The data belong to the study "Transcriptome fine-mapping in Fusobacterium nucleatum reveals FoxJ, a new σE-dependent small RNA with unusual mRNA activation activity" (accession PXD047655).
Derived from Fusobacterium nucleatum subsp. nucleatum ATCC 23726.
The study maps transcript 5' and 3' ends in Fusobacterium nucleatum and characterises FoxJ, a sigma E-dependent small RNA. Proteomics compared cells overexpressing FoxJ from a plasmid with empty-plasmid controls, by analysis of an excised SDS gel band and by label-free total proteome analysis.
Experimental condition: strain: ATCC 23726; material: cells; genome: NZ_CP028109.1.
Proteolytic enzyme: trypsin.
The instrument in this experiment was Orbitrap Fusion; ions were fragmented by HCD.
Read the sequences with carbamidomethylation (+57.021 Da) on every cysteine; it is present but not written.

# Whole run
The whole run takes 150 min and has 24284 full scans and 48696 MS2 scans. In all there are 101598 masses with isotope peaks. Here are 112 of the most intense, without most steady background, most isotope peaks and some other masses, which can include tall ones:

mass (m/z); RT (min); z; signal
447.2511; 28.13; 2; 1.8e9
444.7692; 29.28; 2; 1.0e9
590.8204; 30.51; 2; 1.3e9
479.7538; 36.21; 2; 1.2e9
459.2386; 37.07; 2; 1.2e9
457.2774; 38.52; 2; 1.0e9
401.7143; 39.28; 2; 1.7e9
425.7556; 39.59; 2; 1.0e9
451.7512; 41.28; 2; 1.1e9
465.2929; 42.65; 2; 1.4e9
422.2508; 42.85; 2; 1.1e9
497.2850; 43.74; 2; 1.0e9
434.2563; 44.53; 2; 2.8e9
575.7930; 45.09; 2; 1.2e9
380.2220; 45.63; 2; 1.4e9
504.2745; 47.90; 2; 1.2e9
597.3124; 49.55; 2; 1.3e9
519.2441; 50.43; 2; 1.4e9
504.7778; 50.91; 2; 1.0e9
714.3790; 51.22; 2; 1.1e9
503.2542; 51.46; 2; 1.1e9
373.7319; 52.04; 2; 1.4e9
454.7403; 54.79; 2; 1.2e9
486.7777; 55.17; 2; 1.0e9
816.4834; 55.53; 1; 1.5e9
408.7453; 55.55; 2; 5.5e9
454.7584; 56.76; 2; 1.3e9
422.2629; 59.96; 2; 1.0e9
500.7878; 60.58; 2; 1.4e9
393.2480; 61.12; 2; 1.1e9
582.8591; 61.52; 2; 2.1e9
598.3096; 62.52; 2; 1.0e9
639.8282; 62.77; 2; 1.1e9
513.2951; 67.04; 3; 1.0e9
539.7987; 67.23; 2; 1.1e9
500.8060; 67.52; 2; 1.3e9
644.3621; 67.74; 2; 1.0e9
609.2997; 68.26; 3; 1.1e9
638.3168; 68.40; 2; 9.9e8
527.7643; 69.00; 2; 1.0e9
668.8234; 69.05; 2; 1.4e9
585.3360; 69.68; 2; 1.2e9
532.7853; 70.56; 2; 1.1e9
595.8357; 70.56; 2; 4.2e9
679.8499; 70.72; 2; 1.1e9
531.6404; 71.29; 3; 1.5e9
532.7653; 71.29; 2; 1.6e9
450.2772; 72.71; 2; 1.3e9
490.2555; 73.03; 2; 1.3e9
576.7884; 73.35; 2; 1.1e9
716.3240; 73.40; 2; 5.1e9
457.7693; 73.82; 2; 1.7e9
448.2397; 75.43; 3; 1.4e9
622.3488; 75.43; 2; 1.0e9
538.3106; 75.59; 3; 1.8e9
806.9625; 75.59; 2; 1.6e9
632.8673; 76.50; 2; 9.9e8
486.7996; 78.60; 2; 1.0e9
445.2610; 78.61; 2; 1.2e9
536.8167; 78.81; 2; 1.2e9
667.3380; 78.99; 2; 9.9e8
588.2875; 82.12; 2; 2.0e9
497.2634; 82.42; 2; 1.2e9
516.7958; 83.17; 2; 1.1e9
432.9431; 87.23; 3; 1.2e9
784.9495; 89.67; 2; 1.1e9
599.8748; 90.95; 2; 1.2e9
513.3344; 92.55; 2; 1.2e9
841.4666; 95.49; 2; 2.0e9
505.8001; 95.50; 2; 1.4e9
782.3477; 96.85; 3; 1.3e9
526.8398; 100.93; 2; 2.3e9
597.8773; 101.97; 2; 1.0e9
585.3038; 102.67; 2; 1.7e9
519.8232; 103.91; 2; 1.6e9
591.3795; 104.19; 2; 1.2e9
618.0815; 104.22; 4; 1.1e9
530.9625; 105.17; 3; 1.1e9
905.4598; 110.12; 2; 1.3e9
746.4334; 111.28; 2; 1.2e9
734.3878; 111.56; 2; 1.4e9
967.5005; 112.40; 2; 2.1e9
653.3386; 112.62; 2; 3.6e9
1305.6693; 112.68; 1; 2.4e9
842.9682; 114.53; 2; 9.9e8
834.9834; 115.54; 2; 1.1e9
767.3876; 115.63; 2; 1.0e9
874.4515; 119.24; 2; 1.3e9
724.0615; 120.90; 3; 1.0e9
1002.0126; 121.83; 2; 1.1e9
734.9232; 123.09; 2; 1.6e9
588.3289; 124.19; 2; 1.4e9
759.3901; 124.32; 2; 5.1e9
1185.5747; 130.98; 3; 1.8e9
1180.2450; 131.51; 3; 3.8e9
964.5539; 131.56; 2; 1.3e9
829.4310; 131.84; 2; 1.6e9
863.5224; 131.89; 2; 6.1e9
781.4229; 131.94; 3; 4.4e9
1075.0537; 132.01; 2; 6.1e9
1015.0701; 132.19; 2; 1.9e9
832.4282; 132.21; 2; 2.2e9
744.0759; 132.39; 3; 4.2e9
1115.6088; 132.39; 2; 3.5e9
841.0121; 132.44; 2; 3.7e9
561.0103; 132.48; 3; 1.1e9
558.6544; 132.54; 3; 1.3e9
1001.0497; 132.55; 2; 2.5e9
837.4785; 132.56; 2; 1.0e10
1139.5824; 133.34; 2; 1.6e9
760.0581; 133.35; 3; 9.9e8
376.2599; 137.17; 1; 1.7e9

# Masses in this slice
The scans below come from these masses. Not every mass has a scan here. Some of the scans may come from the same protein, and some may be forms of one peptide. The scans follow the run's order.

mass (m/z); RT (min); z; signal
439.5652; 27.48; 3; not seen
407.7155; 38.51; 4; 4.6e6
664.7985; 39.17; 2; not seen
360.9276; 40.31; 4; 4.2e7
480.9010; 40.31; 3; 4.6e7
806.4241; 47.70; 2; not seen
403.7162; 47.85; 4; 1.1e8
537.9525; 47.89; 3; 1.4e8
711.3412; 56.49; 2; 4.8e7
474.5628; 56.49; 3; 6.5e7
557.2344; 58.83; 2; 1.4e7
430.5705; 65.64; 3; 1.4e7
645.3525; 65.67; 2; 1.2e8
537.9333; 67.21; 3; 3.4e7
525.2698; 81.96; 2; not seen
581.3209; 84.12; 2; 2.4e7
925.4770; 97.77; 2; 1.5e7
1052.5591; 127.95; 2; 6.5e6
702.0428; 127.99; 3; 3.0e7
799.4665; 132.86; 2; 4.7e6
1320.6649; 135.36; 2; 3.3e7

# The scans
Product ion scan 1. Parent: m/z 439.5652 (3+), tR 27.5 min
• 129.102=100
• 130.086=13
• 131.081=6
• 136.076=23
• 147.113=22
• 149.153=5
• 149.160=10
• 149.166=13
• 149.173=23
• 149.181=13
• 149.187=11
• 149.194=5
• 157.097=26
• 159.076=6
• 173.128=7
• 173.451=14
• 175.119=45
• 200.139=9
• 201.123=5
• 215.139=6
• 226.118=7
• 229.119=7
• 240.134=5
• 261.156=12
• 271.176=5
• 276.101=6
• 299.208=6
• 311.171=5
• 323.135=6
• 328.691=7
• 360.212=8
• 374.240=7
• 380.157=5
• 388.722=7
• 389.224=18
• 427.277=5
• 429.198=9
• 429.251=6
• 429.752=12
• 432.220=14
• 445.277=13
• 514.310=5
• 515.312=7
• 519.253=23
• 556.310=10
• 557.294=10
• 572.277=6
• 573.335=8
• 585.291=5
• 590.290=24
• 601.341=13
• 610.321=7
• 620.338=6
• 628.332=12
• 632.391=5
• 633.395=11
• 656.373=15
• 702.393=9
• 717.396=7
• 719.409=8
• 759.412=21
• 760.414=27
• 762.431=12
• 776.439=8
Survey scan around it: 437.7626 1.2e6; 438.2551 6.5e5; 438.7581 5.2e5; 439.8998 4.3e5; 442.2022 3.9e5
Labelled peaks: 147.11 is y1, 261.16 is y2, 131.08 is y2^2, 432.22 is y4, 519.25 is y5, 590.29 is y6, 200.14 is b2, 299.21 is b3, 557.29 is b5, 628.33 is b6, 129.10 is y1-H2O, 130.09 is y1-NH3, 572.28 is y6-H2O, 610.32 is b6-H2O, 429.20 is int(VEEA)
ID: AKVEEAVASGNNK
Conf.: 99%
Runners-up: -

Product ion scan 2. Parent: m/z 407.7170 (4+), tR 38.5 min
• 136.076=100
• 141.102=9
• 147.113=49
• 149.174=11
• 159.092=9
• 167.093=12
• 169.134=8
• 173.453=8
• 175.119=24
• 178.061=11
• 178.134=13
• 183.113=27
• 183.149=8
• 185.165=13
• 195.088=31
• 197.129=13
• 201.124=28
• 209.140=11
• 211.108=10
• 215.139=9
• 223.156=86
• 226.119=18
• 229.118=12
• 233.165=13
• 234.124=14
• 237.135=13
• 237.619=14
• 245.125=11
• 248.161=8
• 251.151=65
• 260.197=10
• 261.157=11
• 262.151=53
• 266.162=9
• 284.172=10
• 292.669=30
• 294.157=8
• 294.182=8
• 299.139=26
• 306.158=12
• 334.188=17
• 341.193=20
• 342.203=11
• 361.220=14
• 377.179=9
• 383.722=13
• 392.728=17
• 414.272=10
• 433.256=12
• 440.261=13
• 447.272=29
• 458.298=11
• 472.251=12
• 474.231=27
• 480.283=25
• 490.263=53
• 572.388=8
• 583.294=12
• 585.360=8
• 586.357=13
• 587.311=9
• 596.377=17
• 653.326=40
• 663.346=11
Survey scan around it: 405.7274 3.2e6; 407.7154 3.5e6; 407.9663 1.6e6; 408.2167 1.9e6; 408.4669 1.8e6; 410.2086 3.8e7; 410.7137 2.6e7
Labelled peaks: 147.11 is y1, 284.17 is y2, 341.19 is y3, 440.26 is y4, 251.15 is b2, 447.27 is b4, 292.67 is b5^2, 342.20 is b6^2, 392.73 is b7^2, 262.15 is b7^3, 266.16 is y2-H2O, 383.72 is b7-H2O^2, 223.16 is a2, 294.16 is int(VGH), 334.19 is int(PVH), 433.26 is int(PVHV), 663.35 is int(PVHVTE)
ID: HIPVHVTEQM(+15.99)VGHK
Conf.: 99%
Runners-up: -

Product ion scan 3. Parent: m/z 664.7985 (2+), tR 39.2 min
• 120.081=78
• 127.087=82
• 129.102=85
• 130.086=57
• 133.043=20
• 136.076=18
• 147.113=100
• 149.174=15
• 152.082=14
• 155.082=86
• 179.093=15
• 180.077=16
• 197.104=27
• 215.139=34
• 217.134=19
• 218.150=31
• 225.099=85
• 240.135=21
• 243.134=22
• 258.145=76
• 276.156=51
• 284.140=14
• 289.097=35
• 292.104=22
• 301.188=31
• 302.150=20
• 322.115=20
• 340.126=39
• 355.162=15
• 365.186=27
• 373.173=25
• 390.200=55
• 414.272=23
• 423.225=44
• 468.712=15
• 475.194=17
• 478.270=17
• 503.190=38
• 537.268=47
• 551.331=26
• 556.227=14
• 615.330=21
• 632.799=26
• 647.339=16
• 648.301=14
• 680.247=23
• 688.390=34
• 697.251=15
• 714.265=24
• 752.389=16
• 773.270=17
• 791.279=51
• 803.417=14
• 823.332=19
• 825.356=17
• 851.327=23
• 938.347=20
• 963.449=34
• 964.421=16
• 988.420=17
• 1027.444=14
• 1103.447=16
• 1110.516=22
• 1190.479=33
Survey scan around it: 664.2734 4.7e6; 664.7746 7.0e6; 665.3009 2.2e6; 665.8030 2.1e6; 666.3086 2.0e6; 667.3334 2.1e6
Labelled peaks: 147.11 is y1, 218.15 is y2, 365.19 is y3, 478.27 is y4, 615.33 is y5, 752.39 is y6, 1027.44 is y8, 155.08 is b2, 302.15 is b3, 714.27 is b6, 851.33 is b7, 556.23 is b9^2, 129.10 is y1-H2O, 130.09 is y1-NH3, 301.19 is y3-CH4SO, 414.27 is y4-CH4SO, 551.33 is y5-CH4SO, 688.39 is y6-CH4SO, 803.42 is y7-CH4SO, 963.45 is y8-CH4SO, 1110.52 is y9-CH4SO, 284.14 is b3-H2O, 127.09 is a2, 823.33 is a7, 632.80 is precursor-CH4SO^2, 120.08 is F immonium, 133.04 is C(cam) immonium
ID: GPFCDHHLM(+15.99)AK
Conf.: 99%
Runners-up: -
Likely co-fragmented peptide: HSDYCQFNEK/2 at m/z 664.27, with 225.10 is b2, 276.16 is y2, 340.13 is b3, 390.20 is y3, 503.19 is b4, 537.27 is y4, 791.28 is b6, 825.36 is y6, 938.35 is b7, 988.42 is y7, 1103.45 is y8, 1190.48 is y9

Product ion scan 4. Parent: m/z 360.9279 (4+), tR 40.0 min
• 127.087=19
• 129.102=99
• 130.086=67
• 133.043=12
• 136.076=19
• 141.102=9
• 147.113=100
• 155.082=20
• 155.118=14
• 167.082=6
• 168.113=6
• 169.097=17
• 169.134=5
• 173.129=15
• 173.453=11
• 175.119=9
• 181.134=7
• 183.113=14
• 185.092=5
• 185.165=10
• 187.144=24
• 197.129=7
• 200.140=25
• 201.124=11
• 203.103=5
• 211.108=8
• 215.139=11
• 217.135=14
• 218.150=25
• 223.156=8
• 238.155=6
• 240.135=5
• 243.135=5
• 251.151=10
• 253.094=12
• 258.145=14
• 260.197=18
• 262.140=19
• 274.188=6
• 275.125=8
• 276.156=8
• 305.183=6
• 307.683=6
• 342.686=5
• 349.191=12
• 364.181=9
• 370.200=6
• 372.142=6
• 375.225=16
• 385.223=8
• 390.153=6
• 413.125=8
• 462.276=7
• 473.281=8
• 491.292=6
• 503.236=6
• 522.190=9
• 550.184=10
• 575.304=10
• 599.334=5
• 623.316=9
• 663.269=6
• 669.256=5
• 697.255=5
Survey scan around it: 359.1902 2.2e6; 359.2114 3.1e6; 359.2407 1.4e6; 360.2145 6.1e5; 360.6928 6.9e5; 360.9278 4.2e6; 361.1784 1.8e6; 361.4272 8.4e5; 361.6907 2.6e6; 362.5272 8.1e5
Labelled peaks: 147.11 is y1, 218.15 is y2, 349.19 is y3, 462.28 is y4, 599.33 is y5, 129.10 is y1-H2O, 130.09 is y1-NH3, 200.14 is y2-H2O, 201.12 is y2-NH3, 168.11 is b2-H2O, 169.10 is b2-NH3, 390.15 is int(DHH), 413.13 is int(CDH), 503.24 is int(DHHL), 550.18 is int(CDHH), 133.04 is C(cam) immonium
ID: KGPFCDHHLMAK
Conf.: 90%
Runners-up: -

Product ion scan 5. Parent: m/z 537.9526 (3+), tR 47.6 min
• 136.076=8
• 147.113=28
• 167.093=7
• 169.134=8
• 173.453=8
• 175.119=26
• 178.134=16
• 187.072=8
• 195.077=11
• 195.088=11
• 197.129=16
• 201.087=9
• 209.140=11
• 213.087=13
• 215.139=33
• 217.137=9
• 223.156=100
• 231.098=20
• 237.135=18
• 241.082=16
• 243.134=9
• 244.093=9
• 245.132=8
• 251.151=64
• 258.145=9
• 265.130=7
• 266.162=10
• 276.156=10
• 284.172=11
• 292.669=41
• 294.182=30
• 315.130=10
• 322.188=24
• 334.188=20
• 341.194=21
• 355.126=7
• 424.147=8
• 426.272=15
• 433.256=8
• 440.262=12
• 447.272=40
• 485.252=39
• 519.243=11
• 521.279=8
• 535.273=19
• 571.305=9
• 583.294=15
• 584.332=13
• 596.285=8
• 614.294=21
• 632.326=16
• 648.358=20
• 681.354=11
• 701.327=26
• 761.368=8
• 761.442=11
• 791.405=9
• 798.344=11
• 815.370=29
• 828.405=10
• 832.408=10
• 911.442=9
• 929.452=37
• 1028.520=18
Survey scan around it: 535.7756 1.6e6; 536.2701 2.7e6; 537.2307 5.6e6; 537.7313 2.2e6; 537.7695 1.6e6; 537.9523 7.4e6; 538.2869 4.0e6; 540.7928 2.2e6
Compared with scan 2, the neutral mass is about 16.00 Da lighter. Recurring here: that scan's b2, b4, b5^2, y1, y2, y3 and y4.
Labelled peaks: 147.11 is y1, 284.17 is y2, 341.19 is y3, 440.26 is y4, 571.31 is y5, 828.41 is y7, 929.45 is y8, 1028.52 is y9, 583.29 is y10^2, 681.35 is y12^2, 251.15 is b2, 447.27 is b4, 584.33 is b5, 292.67 is b5^2, 521.28 is b9^2, 266.16 is y2-H2O, 911.44 is y8-H2O, 223.16 is a2, 167.09 is int(GH-CO), 169.13 is int(PV-CO), 195.09 is int(GH), 197.13 is int(PV), 209.14 is int(VH-CO), 213.09 is int(TE-H2O), 231.10 is int(TE), 237.14 is int(VH), 334.19 is int(PVH), 433.26 is int(PVHV)
ID: HIPVHVTEQMVGHK
Conf.: 99%
Runners-up: -
Likely co-fragmented peptide: EENSEYFR/2 at m/z 537.23, with 175.12 is y1, 322.19 is y2, 485.25 is y3, 614.29 is y4, 701.33 is y5, 815.37 is y6

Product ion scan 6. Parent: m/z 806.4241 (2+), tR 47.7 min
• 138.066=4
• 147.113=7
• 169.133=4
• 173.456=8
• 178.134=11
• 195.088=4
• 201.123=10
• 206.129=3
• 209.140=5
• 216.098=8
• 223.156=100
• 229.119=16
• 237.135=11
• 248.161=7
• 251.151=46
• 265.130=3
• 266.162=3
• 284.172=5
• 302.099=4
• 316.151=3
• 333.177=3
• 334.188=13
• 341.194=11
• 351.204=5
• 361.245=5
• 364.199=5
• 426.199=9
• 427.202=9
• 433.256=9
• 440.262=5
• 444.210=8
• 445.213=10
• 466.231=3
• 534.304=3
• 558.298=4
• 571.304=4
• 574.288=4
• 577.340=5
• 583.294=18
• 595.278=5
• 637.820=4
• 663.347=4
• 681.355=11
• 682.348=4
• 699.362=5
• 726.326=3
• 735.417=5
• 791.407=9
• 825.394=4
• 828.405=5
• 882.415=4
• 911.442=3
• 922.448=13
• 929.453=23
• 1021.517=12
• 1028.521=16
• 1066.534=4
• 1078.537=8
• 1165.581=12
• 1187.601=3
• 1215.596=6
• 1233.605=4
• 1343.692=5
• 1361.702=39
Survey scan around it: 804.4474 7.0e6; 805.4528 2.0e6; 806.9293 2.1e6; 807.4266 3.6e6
The same neutral mass as scan 5, in a different charge state and at about the same time. Shared peaks include scan 5's y3, y4, y5, y7, y8, y9, y10^2 and y12^2.
Labelled peaks: 147.11 is y1, 284.17 is y2, 341.19 is y3, 440.26 is y4, 571.30 is y5, 699.36 is y6, 828.41 is y7, 929.45 is y8, 1028.52 is y9, 1165.58 is y10, 583.29 is y10^2, 1361.70 is y12, 681.36 is y12^2, 251.15 is b2, 266.16 is y2-H2O, 911.44 is y8-H2O, 574.29 is y10-H2O^2, 1343.69 is y12-H2O, 223.16 is a2, 195.09 is int(GH), 201.12 is int(VT), 209.14 is int(VH-CO), 237.14 is int(VH), 334.19 is int(PVH), 433.26 is int(PVHV), 534.30 is int(PVHVT), 663.35 is int(PVHVTE)
ID: HIPVHVTEQMVGHK
Conf.: 99%
Runners-up: -

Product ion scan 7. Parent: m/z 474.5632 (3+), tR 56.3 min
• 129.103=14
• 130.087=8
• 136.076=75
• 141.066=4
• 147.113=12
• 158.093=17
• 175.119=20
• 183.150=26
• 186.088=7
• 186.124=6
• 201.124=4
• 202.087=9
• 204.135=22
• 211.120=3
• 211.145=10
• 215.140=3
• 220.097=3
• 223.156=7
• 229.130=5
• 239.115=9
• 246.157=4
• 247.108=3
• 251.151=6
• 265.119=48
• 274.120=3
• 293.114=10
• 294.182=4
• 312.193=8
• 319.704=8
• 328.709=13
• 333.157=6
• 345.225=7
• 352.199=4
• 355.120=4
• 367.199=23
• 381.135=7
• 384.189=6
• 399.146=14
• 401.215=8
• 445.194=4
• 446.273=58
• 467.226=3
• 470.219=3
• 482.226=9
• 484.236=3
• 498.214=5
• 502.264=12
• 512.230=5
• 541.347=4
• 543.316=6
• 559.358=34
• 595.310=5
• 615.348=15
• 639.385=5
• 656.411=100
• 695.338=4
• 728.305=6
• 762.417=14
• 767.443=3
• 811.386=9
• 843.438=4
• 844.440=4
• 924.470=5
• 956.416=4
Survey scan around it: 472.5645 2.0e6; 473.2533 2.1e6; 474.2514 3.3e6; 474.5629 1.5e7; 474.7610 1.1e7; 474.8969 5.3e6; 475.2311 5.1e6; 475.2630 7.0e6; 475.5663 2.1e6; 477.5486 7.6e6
Labelled peaks: 147.11 is y1, 204.14 is y2, 367.20 is y3, 482.23 is y4, 595.31 is y5, 811.39 is y7, 924.47 is y8, 498.21 is b4, 129.10 is y1-H2O, 130.09 is y1-NH3, 186.12 is y2-H2O, 333.16 is a3, 470.22 is a4, 352.20 is int(THI), 381.14 is int(CTH-H2O), 399.15 is int(CTH), 445.19 is int(TDID), 467.23 is int(HITD), 512.23 is int(CTHI), 136.08 is Y immonium
ID: VCTHITDIDYGK
Conf.: 99%
Runners-up: -
Likely co-fragmented peptide: YEPLTVAR/2 at m/z 474.76, with 175.12 is y1, 246.16 is y2, 293.11 is b2, 345.23 is y3, 446.27 is y4, 559.36 is y5, 656.41 is y6

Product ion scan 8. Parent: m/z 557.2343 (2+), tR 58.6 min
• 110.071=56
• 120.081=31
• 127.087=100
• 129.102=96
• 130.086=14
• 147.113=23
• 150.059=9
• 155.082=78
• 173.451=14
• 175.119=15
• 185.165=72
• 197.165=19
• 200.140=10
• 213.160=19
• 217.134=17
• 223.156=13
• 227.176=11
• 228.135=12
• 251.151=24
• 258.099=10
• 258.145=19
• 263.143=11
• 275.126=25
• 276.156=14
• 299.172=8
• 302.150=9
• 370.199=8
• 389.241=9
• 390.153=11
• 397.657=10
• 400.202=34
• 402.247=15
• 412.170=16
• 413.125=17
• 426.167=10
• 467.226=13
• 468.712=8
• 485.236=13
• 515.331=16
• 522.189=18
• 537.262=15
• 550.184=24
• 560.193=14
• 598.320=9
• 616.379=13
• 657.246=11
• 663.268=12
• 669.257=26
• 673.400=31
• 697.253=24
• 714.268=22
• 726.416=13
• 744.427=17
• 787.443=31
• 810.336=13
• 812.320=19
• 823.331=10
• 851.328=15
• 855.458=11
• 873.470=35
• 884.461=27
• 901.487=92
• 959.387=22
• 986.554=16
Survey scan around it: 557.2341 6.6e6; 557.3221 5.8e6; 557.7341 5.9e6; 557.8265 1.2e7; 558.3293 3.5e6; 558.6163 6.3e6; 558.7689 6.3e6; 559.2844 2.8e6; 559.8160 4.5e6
Against scan 3, the neutral mass is about 215.13 Da lighter. Recurring here: that scan's b2, b3, b6 and b7. Shifted by that mass: scan 3's y3 to 150.06 (y1 here), y4 to 263.14 (y2 here), y5 to 400.20 (y3 here), y6 to 537.26 (y4 here), y8 to 812.32 (y6 here).
Labelled peaks: 150.06 is y1, 263.14 is y2, 400.20 is y3, 537.26 is y4, 812.32 is y6, 959.39 is y7, 155.08 is b2, 302.15 is b3, 714.27 is b6, 851.33 is b7, 426.17 is b7^2, 397.66 is y6-H2O^2, 127.09 is a2, 823.33 is a7, 390.15 is int(DHH), 413.13 is int(CDH), 550.18 is int(CDHH), 560.19 is int(FCDH), 657.25 is int(PFCDH), 110.07 is H immonium, 120.08 is F immonium
ID: GPFCDHHLM
Conf.: 99%
Runners-up: -

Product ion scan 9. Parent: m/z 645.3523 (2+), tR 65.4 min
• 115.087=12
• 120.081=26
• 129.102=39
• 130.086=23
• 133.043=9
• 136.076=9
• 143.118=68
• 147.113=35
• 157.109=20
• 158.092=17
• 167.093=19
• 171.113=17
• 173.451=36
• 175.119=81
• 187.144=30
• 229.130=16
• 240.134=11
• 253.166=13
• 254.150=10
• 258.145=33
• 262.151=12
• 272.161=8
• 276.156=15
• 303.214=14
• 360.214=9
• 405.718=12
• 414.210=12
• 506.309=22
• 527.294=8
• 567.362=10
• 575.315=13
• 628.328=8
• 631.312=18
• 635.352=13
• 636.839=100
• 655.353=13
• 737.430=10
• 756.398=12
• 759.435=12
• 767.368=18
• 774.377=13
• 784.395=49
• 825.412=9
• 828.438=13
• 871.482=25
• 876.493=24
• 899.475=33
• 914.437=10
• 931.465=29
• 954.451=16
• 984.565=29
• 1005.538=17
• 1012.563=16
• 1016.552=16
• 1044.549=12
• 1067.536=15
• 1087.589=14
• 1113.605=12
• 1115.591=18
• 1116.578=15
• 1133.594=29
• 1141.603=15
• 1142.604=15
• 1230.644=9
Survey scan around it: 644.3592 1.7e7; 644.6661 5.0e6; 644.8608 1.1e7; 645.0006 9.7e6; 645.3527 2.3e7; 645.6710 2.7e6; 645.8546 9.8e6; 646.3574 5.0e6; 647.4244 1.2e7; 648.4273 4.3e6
Labelled peaks: 175.12 is y1, 506.31 is y4, 635.35 is y5, 876.49 is y7, 1005.54 is y8, 1133.59 is y9, 414.21 is b3, 527.29 is b4, 655.35 is b5, 784.40 is b6, 931.47 is b7, 1044.55 is b8, 1115.59 is b9, 157.11 is y1-H2O, 158.09 is y1-NH3, 229.13 is y2-NH3, 1116.58 is y9-NH3, 767.37 is b6-NH3, 914.44 is b7-NH3, 756.40 is a6, 1016.55 is a8, 1087.59 is a9, 636.84 is precursor-NH3^2, 120.08 is F immonium
ID: RQELQEFIAR
Conf.: 99%
Runners-up: -

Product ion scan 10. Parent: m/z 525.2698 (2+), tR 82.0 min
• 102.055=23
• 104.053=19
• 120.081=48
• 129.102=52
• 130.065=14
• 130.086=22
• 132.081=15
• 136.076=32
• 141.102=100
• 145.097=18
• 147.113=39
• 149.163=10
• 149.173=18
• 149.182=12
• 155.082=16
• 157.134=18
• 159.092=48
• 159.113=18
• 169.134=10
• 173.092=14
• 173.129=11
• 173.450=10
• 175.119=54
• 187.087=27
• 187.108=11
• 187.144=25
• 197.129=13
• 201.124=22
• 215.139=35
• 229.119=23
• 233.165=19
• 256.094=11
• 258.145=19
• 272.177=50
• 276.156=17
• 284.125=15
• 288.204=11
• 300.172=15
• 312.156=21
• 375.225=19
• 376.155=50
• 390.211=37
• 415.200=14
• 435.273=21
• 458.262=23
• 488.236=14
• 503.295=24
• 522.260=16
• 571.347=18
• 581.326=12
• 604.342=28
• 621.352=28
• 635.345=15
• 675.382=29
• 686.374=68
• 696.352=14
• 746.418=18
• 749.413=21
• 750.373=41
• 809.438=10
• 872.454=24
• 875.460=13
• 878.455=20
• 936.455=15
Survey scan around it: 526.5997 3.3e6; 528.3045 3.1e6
Labelled peaks: 147.11 is y1, 276.16 is y2, 375.23 is y3, 522.26 is y4, 635.35 is y5, 750.37 is y6, 936.46 is y7, 300.17 is b2, 415.20 is b3, 129.10 is y1-H2O, 130.09 is y1-NH3, 258.15 is y2-H2O, 458.26 is y4-CH4SO, 571.35 is y5-CH4SO, 686.37 is y6-CH4SO, 872.45 is y7-CH4SO, 272.18 is a2, 376.16 is int(DIM(+15.99)), 102.06 is E immonium, 104.05 is M immonium, 159.09 is W immonium
ID: LWDIM(+15.99)VEK
Conf.: 99%
Runners-up: -

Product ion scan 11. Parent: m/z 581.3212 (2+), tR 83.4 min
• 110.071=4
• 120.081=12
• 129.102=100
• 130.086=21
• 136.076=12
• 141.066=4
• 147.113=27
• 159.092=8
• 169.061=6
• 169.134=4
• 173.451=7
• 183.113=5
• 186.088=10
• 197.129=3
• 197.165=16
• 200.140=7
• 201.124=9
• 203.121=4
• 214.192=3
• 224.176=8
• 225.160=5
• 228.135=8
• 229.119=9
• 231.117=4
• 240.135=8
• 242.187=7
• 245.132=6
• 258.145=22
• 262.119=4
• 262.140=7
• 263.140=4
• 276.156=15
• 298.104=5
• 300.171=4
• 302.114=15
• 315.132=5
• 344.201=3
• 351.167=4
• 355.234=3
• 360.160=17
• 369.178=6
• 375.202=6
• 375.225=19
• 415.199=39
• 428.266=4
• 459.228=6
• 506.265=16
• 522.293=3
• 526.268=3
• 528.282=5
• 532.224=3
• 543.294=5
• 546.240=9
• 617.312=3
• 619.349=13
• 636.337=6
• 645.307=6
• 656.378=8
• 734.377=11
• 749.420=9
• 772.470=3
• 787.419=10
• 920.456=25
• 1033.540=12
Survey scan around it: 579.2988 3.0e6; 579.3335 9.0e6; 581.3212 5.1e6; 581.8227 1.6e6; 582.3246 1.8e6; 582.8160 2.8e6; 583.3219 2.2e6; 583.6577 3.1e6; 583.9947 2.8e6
Compared with scan 10, this peptide measures about 112.10 Da heavier. The peaks in common include scan 10's y1, y2 and y3.
Labelled peaks: 147.11 is y1, 276.16 is y2, 375.23 is y3, 506.27 is y4, 619.35 is y5, 734.38 is y6, 920.46 is y7, 1033.54 is y8, 242.19 is b2, 428.27 is b3, 543.29 is b4, 656.38 is b5, 787.42 is b6, 129.10 is y1-H2O, 130.09 is y1-NH3, 258.15 is y2-H2O, 224.18 is b2-H2O, 225.16 is b2-NH3, 526.27 is b4-NH3, 214.19 is a2, 344.20 is int(IMV), 360.16 is int(DIM), 415.20 is int(LWD), 459.23 is int(DIMV), 528.28 is int(LWDI), 546.24 is int(WDIM), 159.09 is W immonium
ID: KLWDIMVEK
Conf.: 99%
Runners-up: -

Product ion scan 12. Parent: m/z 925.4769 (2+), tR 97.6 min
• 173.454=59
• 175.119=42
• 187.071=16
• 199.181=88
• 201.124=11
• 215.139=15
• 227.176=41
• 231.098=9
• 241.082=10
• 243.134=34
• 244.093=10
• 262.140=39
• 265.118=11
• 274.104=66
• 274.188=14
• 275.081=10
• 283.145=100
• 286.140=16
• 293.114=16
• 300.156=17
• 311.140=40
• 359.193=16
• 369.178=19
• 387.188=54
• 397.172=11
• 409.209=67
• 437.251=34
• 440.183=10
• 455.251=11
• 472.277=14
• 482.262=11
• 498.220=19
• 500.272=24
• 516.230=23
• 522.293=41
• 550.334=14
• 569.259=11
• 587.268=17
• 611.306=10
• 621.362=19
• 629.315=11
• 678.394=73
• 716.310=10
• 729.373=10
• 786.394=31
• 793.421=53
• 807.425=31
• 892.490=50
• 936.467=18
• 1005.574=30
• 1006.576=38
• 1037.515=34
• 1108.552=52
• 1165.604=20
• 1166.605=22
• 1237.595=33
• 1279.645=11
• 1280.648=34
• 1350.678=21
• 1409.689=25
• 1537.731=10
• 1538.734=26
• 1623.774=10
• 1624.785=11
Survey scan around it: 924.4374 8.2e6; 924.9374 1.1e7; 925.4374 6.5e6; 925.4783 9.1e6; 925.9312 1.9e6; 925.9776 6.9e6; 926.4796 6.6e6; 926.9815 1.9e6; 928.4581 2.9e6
Labelled peaks: 262.14 is y2, 409.21 is y3, 522.29 is y4, 621.36 is y5, 807.43 is y7, 936.47 is y8, 1037.52 is y9, 1108.55 is y10, 1237.60 is y11, 1350.68 is y12, 1623.77 is y15, 227.18 is b2, 500.27 is b5, 482.26 is b5-H2O, 199.18 is a2, 472.28 is a5, 274.10 is int(SGE), 286.14 is int(GEV), 300.16 is int(GEL), 387.19 is int(LSGE), 1624.79 is y15 iso1
ID: ILSGELEATEGEVIFDK
Conf.: 99%
Runners-up: -
Likely co-fragmented peptide: FYEENCLVDQIYVR/2 at m/z 924.44, with 175.12 is y1, 274.19 is y2, 311.14 is b2, 437.25 is y3, 440.18 is b3, 550.33 is y4, 678.39 is y5, 793.42 is y6, 892.49 is y7, 1005.57 is y8, 1165.60 is y9, 1279.65 is y10, 1537.73 is y12

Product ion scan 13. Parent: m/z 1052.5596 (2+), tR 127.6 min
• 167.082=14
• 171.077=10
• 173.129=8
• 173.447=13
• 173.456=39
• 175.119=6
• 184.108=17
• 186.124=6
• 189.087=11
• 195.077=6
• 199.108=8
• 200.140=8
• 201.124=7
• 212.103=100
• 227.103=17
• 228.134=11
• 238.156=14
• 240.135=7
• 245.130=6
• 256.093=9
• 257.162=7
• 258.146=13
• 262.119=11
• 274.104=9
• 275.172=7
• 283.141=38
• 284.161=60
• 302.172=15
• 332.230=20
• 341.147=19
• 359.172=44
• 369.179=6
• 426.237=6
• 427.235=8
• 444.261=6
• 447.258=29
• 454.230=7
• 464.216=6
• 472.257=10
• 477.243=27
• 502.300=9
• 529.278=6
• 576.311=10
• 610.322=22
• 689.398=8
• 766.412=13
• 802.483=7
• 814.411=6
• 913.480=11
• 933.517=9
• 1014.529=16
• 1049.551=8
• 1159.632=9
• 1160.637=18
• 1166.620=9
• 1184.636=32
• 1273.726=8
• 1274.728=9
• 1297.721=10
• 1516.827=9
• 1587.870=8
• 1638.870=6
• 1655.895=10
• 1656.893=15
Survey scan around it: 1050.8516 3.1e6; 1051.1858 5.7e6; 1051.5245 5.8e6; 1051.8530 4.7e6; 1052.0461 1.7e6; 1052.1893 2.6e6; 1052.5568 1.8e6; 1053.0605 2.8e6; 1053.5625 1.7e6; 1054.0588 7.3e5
Labelled peaks: 332.23 is y3, 447.26 is y4, 610.32 is y5, 766.41 is y7, 913.48 is y8, 1014.53 is y9, 1184.64 is y11, 1297.72 is y12, 1655.90 is y15, 189.09 is b2, 302.17 is b3, 1166.62 is y11-H2O, 1638.87 is y15-NH3, 171.08 is b2-H2O, 284.16 is b3-H2O, 359.17 is int(FPN), 464.22 is int(YN(+0.98)GK), 472.26 is int(IFPN), 529.28 is int(PNFIG), 1656.89 is y15 iso1
ID: STIFPNFIGLTFGVYN(+0.98)GKK
Conf.: 98%
Runners-up: -

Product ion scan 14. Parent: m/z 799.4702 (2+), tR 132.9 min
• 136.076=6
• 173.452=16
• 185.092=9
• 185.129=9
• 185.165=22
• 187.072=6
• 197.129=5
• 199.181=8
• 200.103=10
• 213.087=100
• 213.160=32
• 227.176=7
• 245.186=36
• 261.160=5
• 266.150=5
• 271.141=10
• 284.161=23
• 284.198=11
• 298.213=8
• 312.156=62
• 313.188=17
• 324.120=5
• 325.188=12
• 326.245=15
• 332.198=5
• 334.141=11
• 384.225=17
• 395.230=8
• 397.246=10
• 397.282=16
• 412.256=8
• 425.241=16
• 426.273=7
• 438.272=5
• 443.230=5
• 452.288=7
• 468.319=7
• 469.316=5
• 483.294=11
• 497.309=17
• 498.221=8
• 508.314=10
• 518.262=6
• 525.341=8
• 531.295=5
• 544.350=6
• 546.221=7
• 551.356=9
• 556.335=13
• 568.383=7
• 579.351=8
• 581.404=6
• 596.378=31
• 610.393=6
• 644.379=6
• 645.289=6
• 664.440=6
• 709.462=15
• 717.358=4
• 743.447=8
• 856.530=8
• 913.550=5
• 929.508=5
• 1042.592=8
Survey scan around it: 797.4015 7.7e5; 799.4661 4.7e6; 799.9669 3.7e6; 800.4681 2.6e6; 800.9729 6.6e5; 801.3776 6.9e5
Labelled peaks: 245.19 is y2, 556.34 is y5, 213.16 is b2, 326.25 is b3, 397.28 is b4, 525.34 is b5, 596.38 is b6, 709.46 is b7, 856.53 is b8, 913.55 is b9, 1042.59 is b10, 227.18 is y2-H2O, 508.31 is b5-NH3, 579.35 is b6-NH3, 185.17 is a2, 568.38 is a6, 271.14 is int(AQA), 298.21 is int(LLA), 312.16 is int(PDV), 313.19 is int(LAQ), 332.20 is int(ALF), 334.14 is int(FGE), 384.23 is int(LAQA), 425.24 is int(PDVL), 426.27 is int(LLAQ)
ID: VLLAQALFGEPDVLL
Conf.: 90%
Runners-up: -

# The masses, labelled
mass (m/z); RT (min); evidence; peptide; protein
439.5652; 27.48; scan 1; AKVEEAVASGNNK; rpsS
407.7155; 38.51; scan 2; HIPVHVTEQM(+15.99)VGHK; rpsS
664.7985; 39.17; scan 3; GPFCDHHLM(+15.99)AK; rpsS
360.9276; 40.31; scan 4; KGPFCDHHLMAK; rpsS
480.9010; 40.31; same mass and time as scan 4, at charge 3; KGPFCDHHLMAK; rpsS
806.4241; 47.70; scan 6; HIPVHVTEQMVGHK; rpsS
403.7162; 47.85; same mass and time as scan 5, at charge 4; HIPVHVTEQMVGHK; rpsS
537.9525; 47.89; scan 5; HIPVHVTEQMVGHK; rpsS
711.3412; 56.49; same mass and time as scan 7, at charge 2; VCTHITDIDYGK; ABC transporter, ATP-binding protein (D5RBQ5)
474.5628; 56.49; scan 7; VCTHITDIDYGK; ABC transporter, ATP-binding protein (D5RBQ5)
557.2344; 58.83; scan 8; GPFCDHHLM; rpsS
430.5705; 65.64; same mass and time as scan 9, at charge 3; RQELQEFIAR; ABC transporter, ATP-binding protein (D5RBQ5)
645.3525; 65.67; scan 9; RQELQEFIAR; ABC transporter, ATP-binding protein (D5RBQ5)
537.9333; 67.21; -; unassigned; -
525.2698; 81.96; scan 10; LWDIM(+15.99)VEK; ABC transporter, ATP-binding protein (D5RBQ5)
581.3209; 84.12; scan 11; KLWDIMVEK; ABC transporter, ATP-binding protein (D5RBQ5)
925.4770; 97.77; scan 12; ILSGELEATEGEVIFDK; ABC transporter, ATP-binding protein (D5RBQ5)
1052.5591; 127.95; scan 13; STIFPNFIGLTFGVYN(+0.98)GKK; rpsS
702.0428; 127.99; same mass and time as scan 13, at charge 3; STIFPNFIGLTFGVYN(+0.98)GKK; rpsS
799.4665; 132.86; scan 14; VLLAQALFGEPDVLL; ABC transporter, ATP-binding protein (D5RBQ5)
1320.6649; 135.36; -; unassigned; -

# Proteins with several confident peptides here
- Scans 1, 2, 3, 4, 5, 6, 8 and 13: 6 peptides of Small ribosomal subunit protein uS19 (rpsS, Q8RIF9). These scans cover residues 7-29 and 39-71 of its 91 residues.
- Scans 7, 9, 10, 11, 12 and 14: 6 peptides of ABC transporter, ATP-binding protein (HMPREF0397_0640, D5RBQ5). These scans cover residues 46-62, 91-99, 164-178, 219-230 and 263-272 of its 539 residues.